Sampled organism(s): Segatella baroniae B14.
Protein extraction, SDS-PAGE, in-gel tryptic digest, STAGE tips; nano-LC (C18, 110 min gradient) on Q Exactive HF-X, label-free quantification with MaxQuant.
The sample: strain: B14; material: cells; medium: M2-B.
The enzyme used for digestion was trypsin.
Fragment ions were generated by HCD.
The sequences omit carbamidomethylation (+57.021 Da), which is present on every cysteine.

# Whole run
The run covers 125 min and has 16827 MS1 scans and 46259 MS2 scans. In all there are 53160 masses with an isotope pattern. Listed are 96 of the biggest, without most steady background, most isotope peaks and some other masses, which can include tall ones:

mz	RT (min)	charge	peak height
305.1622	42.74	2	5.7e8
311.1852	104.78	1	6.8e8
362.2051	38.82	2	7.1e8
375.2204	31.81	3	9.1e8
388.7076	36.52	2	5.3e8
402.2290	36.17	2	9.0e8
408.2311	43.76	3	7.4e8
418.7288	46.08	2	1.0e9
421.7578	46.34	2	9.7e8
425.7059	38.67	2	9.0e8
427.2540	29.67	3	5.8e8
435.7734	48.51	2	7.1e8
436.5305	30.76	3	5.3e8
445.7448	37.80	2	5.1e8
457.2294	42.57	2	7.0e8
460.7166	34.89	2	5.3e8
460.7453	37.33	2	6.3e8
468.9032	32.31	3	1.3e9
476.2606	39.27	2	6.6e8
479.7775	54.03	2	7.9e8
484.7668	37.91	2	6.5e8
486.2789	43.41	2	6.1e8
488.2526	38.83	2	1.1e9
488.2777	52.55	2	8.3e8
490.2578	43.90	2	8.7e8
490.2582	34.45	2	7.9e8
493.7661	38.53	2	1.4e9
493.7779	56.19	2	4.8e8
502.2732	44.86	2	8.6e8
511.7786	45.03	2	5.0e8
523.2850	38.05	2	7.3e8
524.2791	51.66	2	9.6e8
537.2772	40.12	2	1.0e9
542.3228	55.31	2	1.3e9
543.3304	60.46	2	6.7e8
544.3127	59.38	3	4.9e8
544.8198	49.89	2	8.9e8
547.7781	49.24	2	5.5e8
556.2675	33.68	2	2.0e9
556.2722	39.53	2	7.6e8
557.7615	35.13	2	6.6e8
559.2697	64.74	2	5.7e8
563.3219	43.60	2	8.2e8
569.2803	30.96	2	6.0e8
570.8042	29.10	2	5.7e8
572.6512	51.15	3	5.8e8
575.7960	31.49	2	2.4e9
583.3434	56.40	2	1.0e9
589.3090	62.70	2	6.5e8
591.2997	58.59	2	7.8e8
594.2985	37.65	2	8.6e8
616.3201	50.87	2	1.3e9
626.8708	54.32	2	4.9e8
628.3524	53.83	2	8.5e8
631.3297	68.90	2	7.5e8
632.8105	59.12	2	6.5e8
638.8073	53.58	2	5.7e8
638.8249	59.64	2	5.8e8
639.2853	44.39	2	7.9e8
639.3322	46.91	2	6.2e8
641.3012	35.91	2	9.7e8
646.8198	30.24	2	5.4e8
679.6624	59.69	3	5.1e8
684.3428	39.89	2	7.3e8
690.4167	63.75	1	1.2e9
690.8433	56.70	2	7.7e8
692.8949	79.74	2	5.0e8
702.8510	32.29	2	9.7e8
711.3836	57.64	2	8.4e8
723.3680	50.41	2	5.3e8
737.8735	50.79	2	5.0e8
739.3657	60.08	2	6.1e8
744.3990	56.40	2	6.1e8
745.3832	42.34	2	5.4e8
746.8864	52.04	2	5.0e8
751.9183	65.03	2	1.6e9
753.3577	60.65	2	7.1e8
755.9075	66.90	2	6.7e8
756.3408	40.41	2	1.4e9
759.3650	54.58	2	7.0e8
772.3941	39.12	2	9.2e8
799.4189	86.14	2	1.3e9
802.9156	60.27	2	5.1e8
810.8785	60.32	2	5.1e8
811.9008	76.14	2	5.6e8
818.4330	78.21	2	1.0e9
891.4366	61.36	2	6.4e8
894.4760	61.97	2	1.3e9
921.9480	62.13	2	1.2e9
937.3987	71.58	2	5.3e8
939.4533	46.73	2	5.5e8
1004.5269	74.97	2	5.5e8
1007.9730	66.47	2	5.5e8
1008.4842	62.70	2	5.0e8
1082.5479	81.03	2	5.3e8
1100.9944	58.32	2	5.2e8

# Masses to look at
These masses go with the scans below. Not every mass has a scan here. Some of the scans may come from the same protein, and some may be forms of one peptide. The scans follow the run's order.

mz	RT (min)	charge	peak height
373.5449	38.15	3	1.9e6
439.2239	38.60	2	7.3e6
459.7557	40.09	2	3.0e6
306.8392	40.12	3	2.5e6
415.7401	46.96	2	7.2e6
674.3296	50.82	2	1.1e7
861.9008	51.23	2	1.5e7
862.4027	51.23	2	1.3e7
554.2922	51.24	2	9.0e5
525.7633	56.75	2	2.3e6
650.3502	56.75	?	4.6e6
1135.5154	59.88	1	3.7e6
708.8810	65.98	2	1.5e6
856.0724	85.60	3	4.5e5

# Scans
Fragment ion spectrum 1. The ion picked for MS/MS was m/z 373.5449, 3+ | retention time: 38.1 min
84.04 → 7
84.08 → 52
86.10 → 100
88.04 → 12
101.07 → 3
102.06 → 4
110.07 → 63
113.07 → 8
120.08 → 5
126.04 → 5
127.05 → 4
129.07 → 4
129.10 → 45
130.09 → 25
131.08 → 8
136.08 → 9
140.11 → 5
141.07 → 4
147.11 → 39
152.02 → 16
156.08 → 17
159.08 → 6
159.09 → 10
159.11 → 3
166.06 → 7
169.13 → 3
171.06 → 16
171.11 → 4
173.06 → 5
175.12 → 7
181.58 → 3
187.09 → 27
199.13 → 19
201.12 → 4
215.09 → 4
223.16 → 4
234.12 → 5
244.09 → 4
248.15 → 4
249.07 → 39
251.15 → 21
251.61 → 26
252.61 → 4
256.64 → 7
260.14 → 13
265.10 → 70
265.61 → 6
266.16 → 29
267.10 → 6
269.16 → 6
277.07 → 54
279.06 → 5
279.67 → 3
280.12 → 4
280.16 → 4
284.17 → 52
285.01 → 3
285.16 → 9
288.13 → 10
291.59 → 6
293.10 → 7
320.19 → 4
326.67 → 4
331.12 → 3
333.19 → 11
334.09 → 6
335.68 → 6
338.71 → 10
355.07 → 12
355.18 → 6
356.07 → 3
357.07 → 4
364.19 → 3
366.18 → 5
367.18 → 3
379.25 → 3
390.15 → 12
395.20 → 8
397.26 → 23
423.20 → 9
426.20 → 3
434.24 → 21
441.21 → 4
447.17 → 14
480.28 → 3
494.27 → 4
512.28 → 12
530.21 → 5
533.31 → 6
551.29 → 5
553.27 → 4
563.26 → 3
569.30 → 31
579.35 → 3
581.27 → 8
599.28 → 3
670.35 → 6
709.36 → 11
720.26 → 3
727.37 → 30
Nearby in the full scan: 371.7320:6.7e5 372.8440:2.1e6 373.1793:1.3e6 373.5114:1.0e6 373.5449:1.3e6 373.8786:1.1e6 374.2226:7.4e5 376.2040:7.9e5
Likeliest peptide: LKQDTVTWK
Match confidence: very high
Peak labels: 84.04: immonium Q-NH3; 84.08: immonium K-NH3; 86.10: immonium L/I; 88.04: immonium D; 101.07: immonium Q; 129.10: y1-H2O; 130.09: y1-NH3; 147.11: y1; 159.09: immonium W; 285.16: b5-NH3 2+; 333.19: y2; 434.24: y3; 494.27: y8-H2O 2+; 533.31: y4; 569.30: b5-NH3

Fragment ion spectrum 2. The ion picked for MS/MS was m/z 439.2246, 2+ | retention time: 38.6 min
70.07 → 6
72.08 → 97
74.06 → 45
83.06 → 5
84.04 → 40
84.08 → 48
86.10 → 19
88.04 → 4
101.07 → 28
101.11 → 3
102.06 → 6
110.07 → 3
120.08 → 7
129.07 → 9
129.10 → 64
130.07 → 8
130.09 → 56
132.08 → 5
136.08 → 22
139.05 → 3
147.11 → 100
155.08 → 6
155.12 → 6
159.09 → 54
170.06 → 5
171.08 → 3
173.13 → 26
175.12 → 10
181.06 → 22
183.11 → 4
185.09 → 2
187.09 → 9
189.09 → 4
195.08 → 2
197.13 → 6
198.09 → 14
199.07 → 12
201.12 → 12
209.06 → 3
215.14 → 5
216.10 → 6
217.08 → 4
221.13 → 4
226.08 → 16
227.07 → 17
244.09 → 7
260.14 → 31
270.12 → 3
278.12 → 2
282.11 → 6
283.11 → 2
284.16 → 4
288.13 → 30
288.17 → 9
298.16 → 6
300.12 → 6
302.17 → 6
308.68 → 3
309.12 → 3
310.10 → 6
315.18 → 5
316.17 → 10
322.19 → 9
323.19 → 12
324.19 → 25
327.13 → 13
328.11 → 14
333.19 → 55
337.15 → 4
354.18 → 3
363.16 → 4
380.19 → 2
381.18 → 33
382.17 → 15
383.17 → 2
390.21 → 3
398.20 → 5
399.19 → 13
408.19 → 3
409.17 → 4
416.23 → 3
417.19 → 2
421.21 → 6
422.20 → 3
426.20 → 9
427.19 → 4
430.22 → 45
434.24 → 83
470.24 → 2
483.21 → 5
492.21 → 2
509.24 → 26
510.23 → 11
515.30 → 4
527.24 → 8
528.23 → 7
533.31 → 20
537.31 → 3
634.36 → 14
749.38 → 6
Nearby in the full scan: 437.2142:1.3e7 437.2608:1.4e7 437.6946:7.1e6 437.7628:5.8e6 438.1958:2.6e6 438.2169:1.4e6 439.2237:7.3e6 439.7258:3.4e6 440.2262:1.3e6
Compared with scan 1, this peptide measures about 241.18 Da lighter. Recurring here: scan 1's y1, y2, y3 and y4.
Likeliest peptide: QDTVTWK
Match confidence: very high
Peak labels: 72.08: immonium V; 74.06: immonium T; 84.04: immonium Q-NH3; 84.08: immonium K-NH3; 88.04: immonium D; 101.07: a1; 101.11: immonium K; 129.10: y1-H2O; 130.09: y1-NH3; 147.11: y1; 159.09: immonium W; 173.13: internal TV-CO; 183.11: internal TV-H2O; 189.09: internal DT-CO; 199.07: internal DT-H2O; 201.12: internal TV; 216.10: a2; 217.08: internal DT; 226.08: b2-H2O; 227.07: b2-NH3; 244.09: b2; 260.14: internal TW-CO; 270.12: internal TW-H2O; 284.16: internal TVT-H2O; 288.13: internal TW; 302.17: internal TVT; 308.68: y5-H2O 2+; 315.18: y2-H2O; 316.17: y2-NH3; 327.13: b3-H2O; 328.11: b3-NH3; 333.19: y2; 416.23: y3-H2O; 426.20: b4-H2O; 427.19: b4-NH3; 430.22: p-H2O 2+; 434.24: y3; 515.30: y4-H2O; 527.24: b5-H2O; 528.23: b5-NH3; 533.31: y4; 634.36: y5; 749.38: y6

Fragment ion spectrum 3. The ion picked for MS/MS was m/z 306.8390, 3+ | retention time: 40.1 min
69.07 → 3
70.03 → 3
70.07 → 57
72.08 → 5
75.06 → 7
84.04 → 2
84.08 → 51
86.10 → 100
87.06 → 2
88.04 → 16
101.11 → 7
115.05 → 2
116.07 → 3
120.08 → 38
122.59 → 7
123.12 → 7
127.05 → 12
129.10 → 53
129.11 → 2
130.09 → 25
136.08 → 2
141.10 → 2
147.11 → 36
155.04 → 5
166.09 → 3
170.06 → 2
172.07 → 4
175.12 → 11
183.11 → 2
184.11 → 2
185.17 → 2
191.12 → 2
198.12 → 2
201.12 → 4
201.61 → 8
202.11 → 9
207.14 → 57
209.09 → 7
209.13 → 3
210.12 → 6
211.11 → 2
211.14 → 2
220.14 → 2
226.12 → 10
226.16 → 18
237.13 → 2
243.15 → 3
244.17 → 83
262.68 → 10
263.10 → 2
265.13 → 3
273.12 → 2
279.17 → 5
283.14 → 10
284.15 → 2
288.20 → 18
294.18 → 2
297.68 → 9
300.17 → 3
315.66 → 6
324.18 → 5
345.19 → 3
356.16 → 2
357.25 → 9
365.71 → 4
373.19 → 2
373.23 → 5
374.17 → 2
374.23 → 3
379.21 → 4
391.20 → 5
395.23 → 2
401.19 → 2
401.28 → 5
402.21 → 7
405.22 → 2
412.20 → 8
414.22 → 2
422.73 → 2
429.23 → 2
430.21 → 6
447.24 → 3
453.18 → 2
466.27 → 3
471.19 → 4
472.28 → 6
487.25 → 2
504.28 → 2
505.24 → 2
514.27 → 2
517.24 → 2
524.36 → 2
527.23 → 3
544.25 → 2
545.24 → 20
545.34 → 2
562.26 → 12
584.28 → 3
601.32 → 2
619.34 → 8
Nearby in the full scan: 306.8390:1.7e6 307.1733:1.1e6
Likeliest peptide: GNKFDLPK
Match confidence: very high
Peak labels: 70.07: immonium P; 84.08: immonium K-NH3; 86.10: immonium L/I; 87.06: immonium N; 88.04: immonium D; 101.11: immonium K; 120.08: immonium F; 122.59: y2 2+; 129.10: y1-H2O; 130.09: y1-NH3; 147.11: y1; 155.04: b2-NH3; 172.07: b2; 211.14: internal LP; 226.16: y2-H2O; 243.15: internal NK; 244.17: y2; 263.10: internal FD; 273.12: b5-NH3 2+; 283.14: b3-NH3; 300.17: b3; 357.25: y3; 365.71: y6-NH3 2+; 374.23: y6 2+; 391.20: internal KFD; 422.73: y7-NH3 2+; 429.23: b4-H2O; 430.21: b4-NH3; 447.24: b4; 472.28: y4; 504.28: internal KFDL; 505.24: internal NKFD; 544.25: b5-H2O; 545.24: b5-NH3; 562.26: b5; 619.34: y5

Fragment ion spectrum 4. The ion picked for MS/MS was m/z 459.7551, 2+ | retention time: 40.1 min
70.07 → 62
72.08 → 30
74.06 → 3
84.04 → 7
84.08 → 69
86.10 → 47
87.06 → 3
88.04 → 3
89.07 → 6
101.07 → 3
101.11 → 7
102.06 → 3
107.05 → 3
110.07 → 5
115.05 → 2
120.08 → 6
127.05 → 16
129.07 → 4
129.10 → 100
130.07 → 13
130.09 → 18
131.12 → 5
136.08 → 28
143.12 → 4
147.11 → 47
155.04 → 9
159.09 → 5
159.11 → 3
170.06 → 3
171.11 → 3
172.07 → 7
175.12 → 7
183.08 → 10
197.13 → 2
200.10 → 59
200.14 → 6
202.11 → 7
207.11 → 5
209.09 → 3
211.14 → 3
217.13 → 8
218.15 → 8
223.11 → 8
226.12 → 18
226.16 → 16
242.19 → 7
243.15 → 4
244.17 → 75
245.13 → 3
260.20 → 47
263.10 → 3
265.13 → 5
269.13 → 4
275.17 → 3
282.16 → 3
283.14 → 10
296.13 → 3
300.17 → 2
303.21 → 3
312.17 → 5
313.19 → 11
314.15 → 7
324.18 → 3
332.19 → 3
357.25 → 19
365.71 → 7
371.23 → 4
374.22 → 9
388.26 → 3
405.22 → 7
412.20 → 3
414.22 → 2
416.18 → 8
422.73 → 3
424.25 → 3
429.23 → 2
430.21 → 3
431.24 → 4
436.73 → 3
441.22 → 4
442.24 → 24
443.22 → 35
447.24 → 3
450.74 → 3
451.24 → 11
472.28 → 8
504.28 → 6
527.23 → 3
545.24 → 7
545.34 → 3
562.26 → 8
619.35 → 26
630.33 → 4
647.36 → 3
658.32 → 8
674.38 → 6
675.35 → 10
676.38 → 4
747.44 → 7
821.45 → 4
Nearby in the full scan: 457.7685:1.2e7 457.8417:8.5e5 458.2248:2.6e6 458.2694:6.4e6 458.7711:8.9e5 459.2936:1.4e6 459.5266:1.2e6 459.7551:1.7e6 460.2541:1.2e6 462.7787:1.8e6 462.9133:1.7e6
Same neutral mass as scan 3, at another charge and at about the same time. Recurring here: that scan's b4, b5, y1, y2, y3, y4, y5 and y6 2+.
Likeliest peptide: GNKFDLPK
Match confidence: very high
Peak labels: 70.07: immonium P; 84.08: immonium K-NH3; 86.10: immonium L/I; 87.06: immonium N; 88.04: immonium D; 101.11: immonium K; 120.08: immonium F; 129.10: y1-H2O; 130.09: y1-NH3; 147.11: y1; 155.04: b2-NH3; 172.07: b2; 226.16: y2-H2O; 244.17: y2; 282.16: b3-H2O; 283.14: b3-NH3; 300.17: b3; 357.25: y3; 365.71: y6-NH3 2+; 374.22: y6 2+; 422.73: y7-NH3 2+; 429.23: b4-H2O; 430.21: b4-NH3; 431.24: y7 2+; 447.24: b4; 450.74: p-H2O 2+; 451.24: p-NH3 2+; 472.28: y4; 504.28: internal KFDL; 545.24: b5-NH3; 562.26: b5; 619.35: y5; 658.32: b6-NH3; 675.35: b6; 747.44: y6

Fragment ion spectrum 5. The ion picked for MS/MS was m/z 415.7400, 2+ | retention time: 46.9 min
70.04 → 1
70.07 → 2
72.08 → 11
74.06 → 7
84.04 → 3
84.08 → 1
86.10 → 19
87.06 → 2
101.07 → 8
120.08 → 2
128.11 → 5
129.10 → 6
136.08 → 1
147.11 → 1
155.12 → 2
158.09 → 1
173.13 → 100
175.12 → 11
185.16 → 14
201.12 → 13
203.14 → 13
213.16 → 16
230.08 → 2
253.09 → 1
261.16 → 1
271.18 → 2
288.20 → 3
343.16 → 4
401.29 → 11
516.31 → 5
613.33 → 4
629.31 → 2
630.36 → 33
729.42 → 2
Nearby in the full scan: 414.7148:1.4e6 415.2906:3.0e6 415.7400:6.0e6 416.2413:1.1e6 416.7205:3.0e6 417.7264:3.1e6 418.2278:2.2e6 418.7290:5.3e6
Likeliest peptide: TVNDLLR
Match confidence: very high
Peak labels: 72.08: immonium V; 74.06: a1; 86.10: immonium L/I; 87.06: immonium N; 158.09: y1-NH3; 173.13: a2; 175.12: y1; 201.12: b2; 230.08: internal ND; 271.18: y2-NH3; 288.20: y2; 343.16: internal NDL; 401.29: y3; 516.31: y4; 613.33: y5-NH3; 630.36: y5; 729.42: y6

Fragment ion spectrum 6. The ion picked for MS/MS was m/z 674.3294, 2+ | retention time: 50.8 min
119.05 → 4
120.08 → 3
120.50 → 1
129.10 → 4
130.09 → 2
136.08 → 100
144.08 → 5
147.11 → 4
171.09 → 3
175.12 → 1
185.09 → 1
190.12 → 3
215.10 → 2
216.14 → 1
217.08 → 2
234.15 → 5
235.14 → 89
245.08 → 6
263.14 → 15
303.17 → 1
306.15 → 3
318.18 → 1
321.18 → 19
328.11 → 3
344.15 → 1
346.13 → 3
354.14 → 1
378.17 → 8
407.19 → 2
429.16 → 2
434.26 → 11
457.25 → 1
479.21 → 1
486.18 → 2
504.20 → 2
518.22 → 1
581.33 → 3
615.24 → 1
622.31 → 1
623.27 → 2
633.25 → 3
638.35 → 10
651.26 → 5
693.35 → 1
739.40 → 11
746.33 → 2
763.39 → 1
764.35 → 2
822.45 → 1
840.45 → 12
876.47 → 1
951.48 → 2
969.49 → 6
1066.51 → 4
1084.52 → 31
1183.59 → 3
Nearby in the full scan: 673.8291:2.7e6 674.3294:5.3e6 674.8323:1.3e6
Likeliest peptide: YVDETTGFISSK selected as M+1
Match confidence: very high
Peak labels: 120.08: immonium F; 129.10: y1-H2O; 130.09: y1-NH3; 136.08: immonium Y; 147.11: y1; 215.10: internal VD; 216.14: y2-H2O; 217.08: internal DE-CO; 234.15: y2; 235.14: a2; 245.08: internal DE; 263.14: b2; 303.17: y3-H2O; 306.15: internal TGF; 318.18: internal GFI; 321.18: y3; 328.11: internal DET-H2O; 344.15: internal VDE; 346.13: internal DET; 378.17: b3; 407.19: internal TTGF; 434.26: y4; 581.33: y5; 638.35: y6; 739.40: y7; 822.45: y8-H2O; 840.45: y8; 951.48: y9-H2O; 969.49: y9; 1066.51: y10-H2O; 1084.52: y10; 1183.59: y11

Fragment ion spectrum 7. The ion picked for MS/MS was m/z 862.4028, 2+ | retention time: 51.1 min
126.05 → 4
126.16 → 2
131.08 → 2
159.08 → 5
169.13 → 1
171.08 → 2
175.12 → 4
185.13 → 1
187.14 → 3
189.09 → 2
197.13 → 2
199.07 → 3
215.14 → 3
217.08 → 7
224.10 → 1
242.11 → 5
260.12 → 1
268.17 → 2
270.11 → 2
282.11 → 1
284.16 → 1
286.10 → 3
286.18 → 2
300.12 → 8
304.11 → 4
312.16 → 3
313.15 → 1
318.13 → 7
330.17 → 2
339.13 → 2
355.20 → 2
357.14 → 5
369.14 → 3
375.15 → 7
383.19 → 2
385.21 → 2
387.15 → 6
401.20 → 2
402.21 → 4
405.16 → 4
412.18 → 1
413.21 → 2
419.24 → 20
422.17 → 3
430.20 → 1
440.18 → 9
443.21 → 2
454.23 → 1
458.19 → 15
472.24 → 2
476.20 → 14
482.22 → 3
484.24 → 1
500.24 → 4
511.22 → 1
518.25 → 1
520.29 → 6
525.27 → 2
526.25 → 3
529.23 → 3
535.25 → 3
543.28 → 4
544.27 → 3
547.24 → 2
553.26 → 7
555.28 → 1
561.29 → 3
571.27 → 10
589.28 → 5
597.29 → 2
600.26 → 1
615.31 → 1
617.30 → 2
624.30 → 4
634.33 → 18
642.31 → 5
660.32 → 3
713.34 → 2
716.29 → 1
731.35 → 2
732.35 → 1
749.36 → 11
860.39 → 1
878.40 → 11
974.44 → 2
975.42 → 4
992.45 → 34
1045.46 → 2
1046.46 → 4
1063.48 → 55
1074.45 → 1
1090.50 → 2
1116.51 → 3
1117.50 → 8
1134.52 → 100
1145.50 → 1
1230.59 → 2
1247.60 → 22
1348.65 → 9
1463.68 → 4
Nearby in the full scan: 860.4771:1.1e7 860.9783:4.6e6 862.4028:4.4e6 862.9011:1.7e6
Likeliest peptide: ASTDTIAANEDNTPFR selected as M+1
Match confidence: very high
Peak labels: 131.08: a2; 159.08: b2; 171.08: internal ST-H2O; 175.12: y1; 185.13: internal IA; 187.14: internal TI-CO; 189.09: internal ST; 197.13: internal TI-H2O; 199.07: internal TD-H2O; 215.14: internal TI; 217.08: internal TD; 242.11: b3-H2O; 260.12: b3; 268.17: internal TIA-H2O; 286.10: internal STD-H2O; 286.18: internal TIA; 300.12: internal TDT-H2O; 304.11: internal STD; 312.16: internal DTI-H2O; 313.15: internal NTP; 318.13: internal TDT; 330.17: internal DTI; 357.14: b4-H2O; 375.15: b4; 401.20: internal DTIA; 402.21: y3-NH3; 405.16: internal STDT; 419.24: y3; 458.19: b5-H2O; 476.20: b5; 520.29: y4; 561.29: a6; 571.27: b6-H2O; 589.28: b6; 617.30: y5-NH3; 624.30: y11 2+; 634.33: y5; 642.31: b7-H2O; 660.32: b7; 731.35: b8; 732.35: y13 2+; 749.36: y6; 860.39: y7-H2O; 878.40: y7; 974.44: b10; 975.42: y8-NH3; 992.45: y8; 1046.46: y9-NH3; 1063.48: y9; 1116.51: y10-H2O; 1117.50: y10-NH3; 1134.52: y10; 1230.59: y11-NH3; 1247.60: y11; 1348.65: y12; 1463.68: y13

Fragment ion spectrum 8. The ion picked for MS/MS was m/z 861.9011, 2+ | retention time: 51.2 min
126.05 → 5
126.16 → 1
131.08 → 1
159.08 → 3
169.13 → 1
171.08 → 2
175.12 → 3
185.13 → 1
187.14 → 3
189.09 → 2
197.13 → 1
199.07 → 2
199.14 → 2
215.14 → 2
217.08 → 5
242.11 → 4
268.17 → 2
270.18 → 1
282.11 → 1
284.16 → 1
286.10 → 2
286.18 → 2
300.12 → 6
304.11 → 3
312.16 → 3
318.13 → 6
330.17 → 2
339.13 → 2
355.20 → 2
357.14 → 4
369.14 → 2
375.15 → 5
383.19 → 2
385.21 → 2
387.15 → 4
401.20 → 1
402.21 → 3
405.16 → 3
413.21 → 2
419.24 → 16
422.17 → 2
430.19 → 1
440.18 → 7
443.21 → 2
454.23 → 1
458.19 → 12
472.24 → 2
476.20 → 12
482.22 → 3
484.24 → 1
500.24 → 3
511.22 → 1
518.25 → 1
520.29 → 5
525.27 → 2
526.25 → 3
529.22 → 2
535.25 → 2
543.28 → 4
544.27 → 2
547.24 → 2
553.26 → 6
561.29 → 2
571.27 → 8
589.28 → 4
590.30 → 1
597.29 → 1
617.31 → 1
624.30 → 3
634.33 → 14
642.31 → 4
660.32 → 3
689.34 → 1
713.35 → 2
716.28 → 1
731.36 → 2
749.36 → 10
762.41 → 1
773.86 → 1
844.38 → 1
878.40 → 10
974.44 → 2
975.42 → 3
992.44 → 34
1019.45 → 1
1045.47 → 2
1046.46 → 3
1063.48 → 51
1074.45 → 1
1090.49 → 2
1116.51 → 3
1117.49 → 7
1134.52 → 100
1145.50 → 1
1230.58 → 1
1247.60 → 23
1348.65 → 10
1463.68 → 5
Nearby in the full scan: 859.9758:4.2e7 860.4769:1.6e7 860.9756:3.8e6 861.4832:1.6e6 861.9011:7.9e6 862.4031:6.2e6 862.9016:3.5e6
Likeliest peptide: ASTDTIAANEDNTPFR
Match confidence: very high
Peak labels: 131.08: a2; 159.08: b2; 171.08: internal ST-H2O; 175.12: y1; 185.13: internal IA; 187.14: internal TI-CO; 189.09: internal ST; 197.13: internal TI-H2O; 199.07: internal TD-H2O; 215.14: internal TI; 217.08: internal TD; 242.11: b3-H2O; 268.17: internal TIA-H2O; 286.10: internal STD-H2O; 286.18: internal TIA; 300.12: internal TDT-H2O; 304.11: internal STD; 312.16: internal DTI-H2O; 318.13: internal TDT; 330.17: internal DTI; 357.14: b4-H2O; 375.15: b4; 401.20: internal DTIA; 402.21: y3-NH3; 405.16: internal STDT; 419.24: y3; 458.19: b5-H2O; 476.20: b5; 520.29: y4; 561.29: a6; 571.27: b6-H2O; 589.28: b6; 617.31: y5-NH3; 624.30: y11 2+; 634.33: y5; 642.31: b7-H2O; 660.32: b7; 713.35: b8-H2O; 731.36: b8; 749.36: y6; 773.86: y14-H2O 2+; 878.40: y7; 974.44: b10; 975.42: y8-NH3; 992.44: y8; 1045.47: y9-H2O; 1046.46: y9-NH3; 1063.48: y9; 1116.51: y10-H2O; 1117.49: y10-NH3; 1134.52: y10; 1230.58: y11-NH3; 1247.60: y11; 1348.65: y12; 1463.68: y13

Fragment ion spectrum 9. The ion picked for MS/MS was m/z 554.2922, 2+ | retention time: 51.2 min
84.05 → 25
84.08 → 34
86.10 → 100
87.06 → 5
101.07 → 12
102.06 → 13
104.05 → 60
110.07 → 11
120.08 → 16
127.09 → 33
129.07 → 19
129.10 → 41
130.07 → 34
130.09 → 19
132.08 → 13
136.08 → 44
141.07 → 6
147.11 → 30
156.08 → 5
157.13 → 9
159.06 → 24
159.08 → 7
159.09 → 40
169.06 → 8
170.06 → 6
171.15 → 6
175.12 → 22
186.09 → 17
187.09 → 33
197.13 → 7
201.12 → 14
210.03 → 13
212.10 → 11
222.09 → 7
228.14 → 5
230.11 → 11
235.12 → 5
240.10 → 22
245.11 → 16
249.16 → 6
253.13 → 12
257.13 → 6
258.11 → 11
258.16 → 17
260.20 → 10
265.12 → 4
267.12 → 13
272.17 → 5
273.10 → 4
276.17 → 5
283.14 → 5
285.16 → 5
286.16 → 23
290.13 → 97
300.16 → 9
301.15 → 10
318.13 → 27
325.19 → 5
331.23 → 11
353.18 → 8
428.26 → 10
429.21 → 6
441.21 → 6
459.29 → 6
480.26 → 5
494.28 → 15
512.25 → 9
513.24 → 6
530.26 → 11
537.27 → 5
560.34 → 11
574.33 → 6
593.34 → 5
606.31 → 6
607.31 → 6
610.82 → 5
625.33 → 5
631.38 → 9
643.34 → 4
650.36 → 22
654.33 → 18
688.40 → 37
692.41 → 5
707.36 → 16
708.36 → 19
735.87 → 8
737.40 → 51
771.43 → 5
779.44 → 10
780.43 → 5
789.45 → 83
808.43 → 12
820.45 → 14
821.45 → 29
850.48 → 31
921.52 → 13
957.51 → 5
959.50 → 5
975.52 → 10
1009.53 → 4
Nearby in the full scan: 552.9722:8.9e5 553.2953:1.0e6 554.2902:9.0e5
Likeliest peptide: EQLSGVAFTR
Match confidence: very high
Peak labels: 84.05: immonium E-H2O; 86.10: immonium L/I; 101.07: immonium Q; 102.06: a1; 120.08: immonium F; 175.12: y1; 228.14: internal GVA; 230.11: a2; 240.10: b2-H2O; 258.11: b2; 276.17: y2; 353.18: b3-H2O; 494.28: y4; 593.34: y5; 650.36: y6; 737.40: y7; 850.48: y8
Another precursor seems to contribute: GQAASALYGIR (2+, m/z 553.80): 186.09: b2; 257.13: b3; 692.41: y6; 779.44: y7; 921.52: y9

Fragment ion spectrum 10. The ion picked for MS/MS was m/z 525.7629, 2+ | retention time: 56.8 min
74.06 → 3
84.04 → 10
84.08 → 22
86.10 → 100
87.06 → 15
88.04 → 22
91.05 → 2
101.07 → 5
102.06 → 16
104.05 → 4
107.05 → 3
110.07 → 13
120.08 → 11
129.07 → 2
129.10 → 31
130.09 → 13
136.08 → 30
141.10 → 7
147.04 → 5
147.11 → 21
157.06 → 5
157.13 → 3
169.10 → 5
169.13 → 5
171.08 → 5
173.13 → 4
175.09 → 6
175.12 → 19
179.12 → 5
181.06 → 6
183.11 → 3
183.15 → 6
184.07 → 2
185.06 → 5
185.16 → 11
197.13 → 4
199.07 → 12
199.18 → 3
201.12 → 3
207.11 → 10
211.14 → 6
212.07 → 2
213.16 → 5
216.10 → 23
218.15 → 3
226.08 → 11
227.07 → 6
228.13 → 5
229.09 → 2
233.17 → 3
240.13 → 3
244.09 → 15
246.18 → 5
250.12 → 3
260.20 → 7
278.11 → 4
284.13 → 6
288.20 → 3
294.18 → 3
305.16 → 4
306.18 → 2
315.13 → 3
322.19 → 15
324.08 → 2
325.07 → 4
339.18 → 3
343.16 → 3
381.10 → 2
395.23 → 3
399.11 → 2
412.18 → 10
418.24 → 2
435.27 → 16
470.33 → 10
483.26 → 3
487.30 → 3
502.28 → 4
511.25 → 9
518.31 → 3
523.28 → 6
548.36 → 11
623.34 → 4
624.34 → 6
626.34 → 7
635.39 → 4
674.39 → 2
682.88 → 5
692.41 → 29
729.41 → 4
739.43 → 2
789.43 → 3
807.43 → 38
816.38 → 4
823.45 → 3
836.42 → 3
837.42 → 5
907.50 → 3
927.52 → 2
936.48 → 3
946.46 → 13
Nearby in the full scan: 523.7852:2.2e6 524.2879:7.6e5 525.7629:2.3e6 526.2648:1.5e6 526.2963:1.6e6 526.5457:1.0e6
Likeliest peptide: NEDGSLLFR
Match confidence: very high
Peak labels: 84.04: immonium E-H2O; 86.10: immonium L/I; 87.06: a1; 88.04: immonium D; 102.06: immonium E; 120.08: immonium F; 175.12: y1; 216.10: a2; 226.08: b2-H2O; 227.07: b2-NH3; 244.09: b2; 305.16: y2-NH3; 322.19: y2; 399.11: b4-NH3; 418.24: y3-NH3; 435.27: y3; 548.36: y4; 635.39: y5; 674.39: y6-H2O; 692.41: y6; 789.43: y7-H2O; 807.43: y7; 936.48: y8

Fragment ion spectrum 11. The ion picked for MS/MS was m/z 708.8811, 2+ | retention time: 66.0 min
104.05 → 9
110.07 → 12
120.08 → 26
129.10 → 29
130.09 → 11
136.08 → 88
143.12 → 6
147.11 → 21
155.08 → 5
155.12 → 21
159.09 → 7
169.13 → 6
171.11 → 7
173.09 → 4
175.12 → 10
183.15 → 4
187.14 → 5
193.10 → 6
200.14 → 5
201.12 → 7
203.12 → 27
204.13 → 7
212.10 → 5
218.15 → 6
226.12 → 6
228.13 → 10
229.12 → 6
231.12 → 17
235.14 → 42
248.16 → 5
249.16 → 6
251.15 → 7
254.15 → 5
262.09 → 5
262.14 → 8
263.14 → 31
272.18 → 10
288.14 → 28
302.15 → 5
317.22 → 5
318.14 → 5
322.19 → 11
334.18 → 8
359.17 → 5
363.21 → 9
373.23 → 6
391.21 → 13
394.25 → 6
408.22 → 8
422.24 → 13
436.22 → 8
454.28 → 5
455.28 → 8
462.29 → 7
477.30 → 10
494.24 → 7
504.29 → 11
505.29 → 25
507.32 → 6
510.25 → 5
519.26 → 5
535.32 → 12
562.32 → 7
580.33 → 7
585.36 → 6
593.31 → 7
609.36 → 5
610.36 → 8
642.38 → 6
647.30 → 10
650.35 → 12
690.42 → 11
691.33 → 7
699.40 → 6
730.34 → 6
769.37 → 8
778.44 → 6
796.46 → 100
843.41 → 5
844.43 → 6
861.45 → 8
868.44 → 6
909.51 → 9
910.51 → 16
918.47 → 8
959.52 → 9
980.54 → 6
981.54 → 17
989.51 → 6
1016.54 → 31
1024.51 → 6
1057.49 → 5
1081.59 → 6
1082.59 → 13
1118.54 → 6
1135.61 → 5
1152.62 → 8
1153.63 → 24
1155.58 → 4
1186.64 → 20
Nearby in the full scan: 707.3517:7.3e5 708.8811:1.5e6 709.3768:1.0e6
Likeliest peptide: VMGLGYPGGPIIDK
Match confidence: very high
Peak labels: 104.05: immonium M; 129.10: y1-H2O; 130.09: y1-NH3; 136.08: immonium Y; 147.11: y1; 203.12: a2; 212.10: internal PGG; 228.13: internal GLG; 231.12: b2; 262.14: y2; 288.14: b3; 302.15: internal MGL; 318.14: internal GYP; 334.18: internal LGY; 359.17: internal MGLG; 422.24: internal PGGPI; 535.32: internal PGGPII; 585.36: y5; 642.38: y6; 650.35: y13-H2O 2+; 699.40: y7; 778.44: y8-H2O; 796.46: y8; 959.52: y9; 1016.54: y10; 1024.51: b11-H2O; 1186.64: y12

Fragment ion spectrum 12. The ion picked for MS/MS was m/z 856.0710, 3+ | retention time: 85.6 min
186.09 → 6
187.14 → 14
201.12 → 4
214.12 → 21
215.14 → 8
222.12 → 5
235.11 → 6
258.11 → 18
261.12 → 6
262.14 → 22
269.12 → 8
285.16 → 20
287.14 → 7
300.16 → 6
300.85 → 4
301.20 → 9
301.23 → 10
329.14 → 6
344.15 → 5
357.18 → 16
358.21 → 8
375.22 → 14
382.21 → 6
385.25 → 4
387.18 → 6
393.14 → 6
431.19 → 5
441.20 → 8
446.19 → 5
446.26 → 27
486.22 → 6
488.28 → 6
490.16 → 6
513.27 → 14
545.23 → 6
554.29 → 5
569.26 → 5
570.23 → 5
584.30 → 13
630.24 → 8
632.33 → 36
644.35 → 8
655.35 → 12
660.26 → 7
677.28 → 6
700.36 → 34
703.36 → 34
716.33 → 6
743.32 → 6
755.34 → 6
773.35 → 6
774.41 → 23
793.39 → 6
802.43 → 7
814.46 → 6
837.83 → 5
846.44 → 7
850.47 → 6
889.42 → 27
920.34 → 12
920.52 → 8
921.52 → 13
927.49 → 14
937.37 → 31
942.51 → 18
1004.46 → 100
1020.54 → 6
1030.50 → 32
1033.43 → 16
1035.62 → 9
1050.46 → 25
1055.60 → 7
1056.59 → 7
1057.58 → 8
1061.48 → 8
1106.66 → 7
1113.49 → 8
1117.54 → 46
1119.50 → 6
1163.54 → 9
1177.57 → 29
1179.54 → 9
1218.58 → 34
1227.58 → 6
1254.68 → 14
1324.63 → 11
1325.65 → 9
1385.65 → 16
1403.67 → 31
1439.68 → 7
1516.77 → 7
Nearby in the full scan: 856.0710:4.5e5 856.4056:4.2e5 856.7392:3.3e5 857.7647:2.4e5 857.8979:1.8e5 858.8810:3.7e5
Likeliest peptide: VNAYNDMEILGQTIDDAAGEAIDK
Match confidence: very high
Peak labels: 186.09: internal NA; 187.14: internal TI-CO; 214.12: b2; 215.14: internal TI; 235.11: internal AY; 258.11: internal DAA; 262.14: y2; 269.12: internal GQT-H2O; 285.16: b3; 287.14: internal GQT; 300.16: internal AID; 329.14: internal AAGE; 375.22: y3; 393.14: internal YND; 431.19: b4-NH3; 446.26: y4; 490.16: internal NDME; 545.23: b5-NH3; 632.33: y6; 660.26: b6-NH3; 703.36: y7; 774.41: y8; 889.42: y9; 920.34: b8-NH3; 937.37: b8; 1004.46: y10; 1033.43: b9-NH3; 1050.46: b9; 1117.54: y11; 1163.54: b10; 1218.58: y12; 1385.65: y14-H2O; 1403.67: y14; 1516.77: y15

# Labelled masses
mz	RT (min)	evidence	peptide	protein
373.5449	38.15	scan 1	LKQDTVTWK	DUF4301 domain-containing protein (D8DWA1)
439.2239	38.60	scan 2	QDTVTWK	DUF4301 domain-containing protein (D8DWA1)
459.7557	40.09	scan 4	GNKFDLPK	DUF4301 domain-containing protein (D8DWA1)
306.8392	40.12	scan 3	GNKFDLPK	DUF4301 domain-containing protein (D8DWA1)
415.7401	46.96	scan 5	TVNDLLR	DUF4301 domain-containing protein (D8DWA1)
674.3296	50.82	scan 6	YVDETTGFISSK selected as M+1	DUF4301 domain-containing protein (D8DWA1)
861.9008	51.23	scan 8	ASTDTIAANEDNTPFR	DUF4301 domain-containing protein (D8DWA1)
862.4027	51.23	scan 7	ASTDTIAANEDNTPFR selected as M+1	DUF4301 domain-containing protein (D8DWA1)
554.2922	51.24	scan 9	EQLSGVAFTR	tsaD
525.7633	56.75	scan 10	NEDGSLLFR	DUF4301 domain-containing protein (D8DWA1)
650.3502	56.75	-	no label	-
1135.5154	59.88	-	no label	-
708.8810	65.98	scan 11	VMGLGYPGGPIIDK	tsaD
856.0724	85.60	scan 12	VNAYNDMEILGQTIDDAAGEAIDK	tsaD

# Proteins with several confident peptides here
- Scans 1, 2, 3, 4, 5, 6, 7, 8 and 10: 7 peptides of DUF4301 domain-containing protein (PBR_1929, D8DWA1, Segatella baroniae). These scans cover residues 237-261, 293-301, 437-456 and 496-502 of its 509 residues.
- Scans 9, 11 and 12: 3 peptides of tRNA N6-adenosine threonylcarbamoyltransferase (tsaD, D8DXX2, Segatella baroniae). These scans cover residues 75-84, 154-177 and 181-194 of its 344 residues.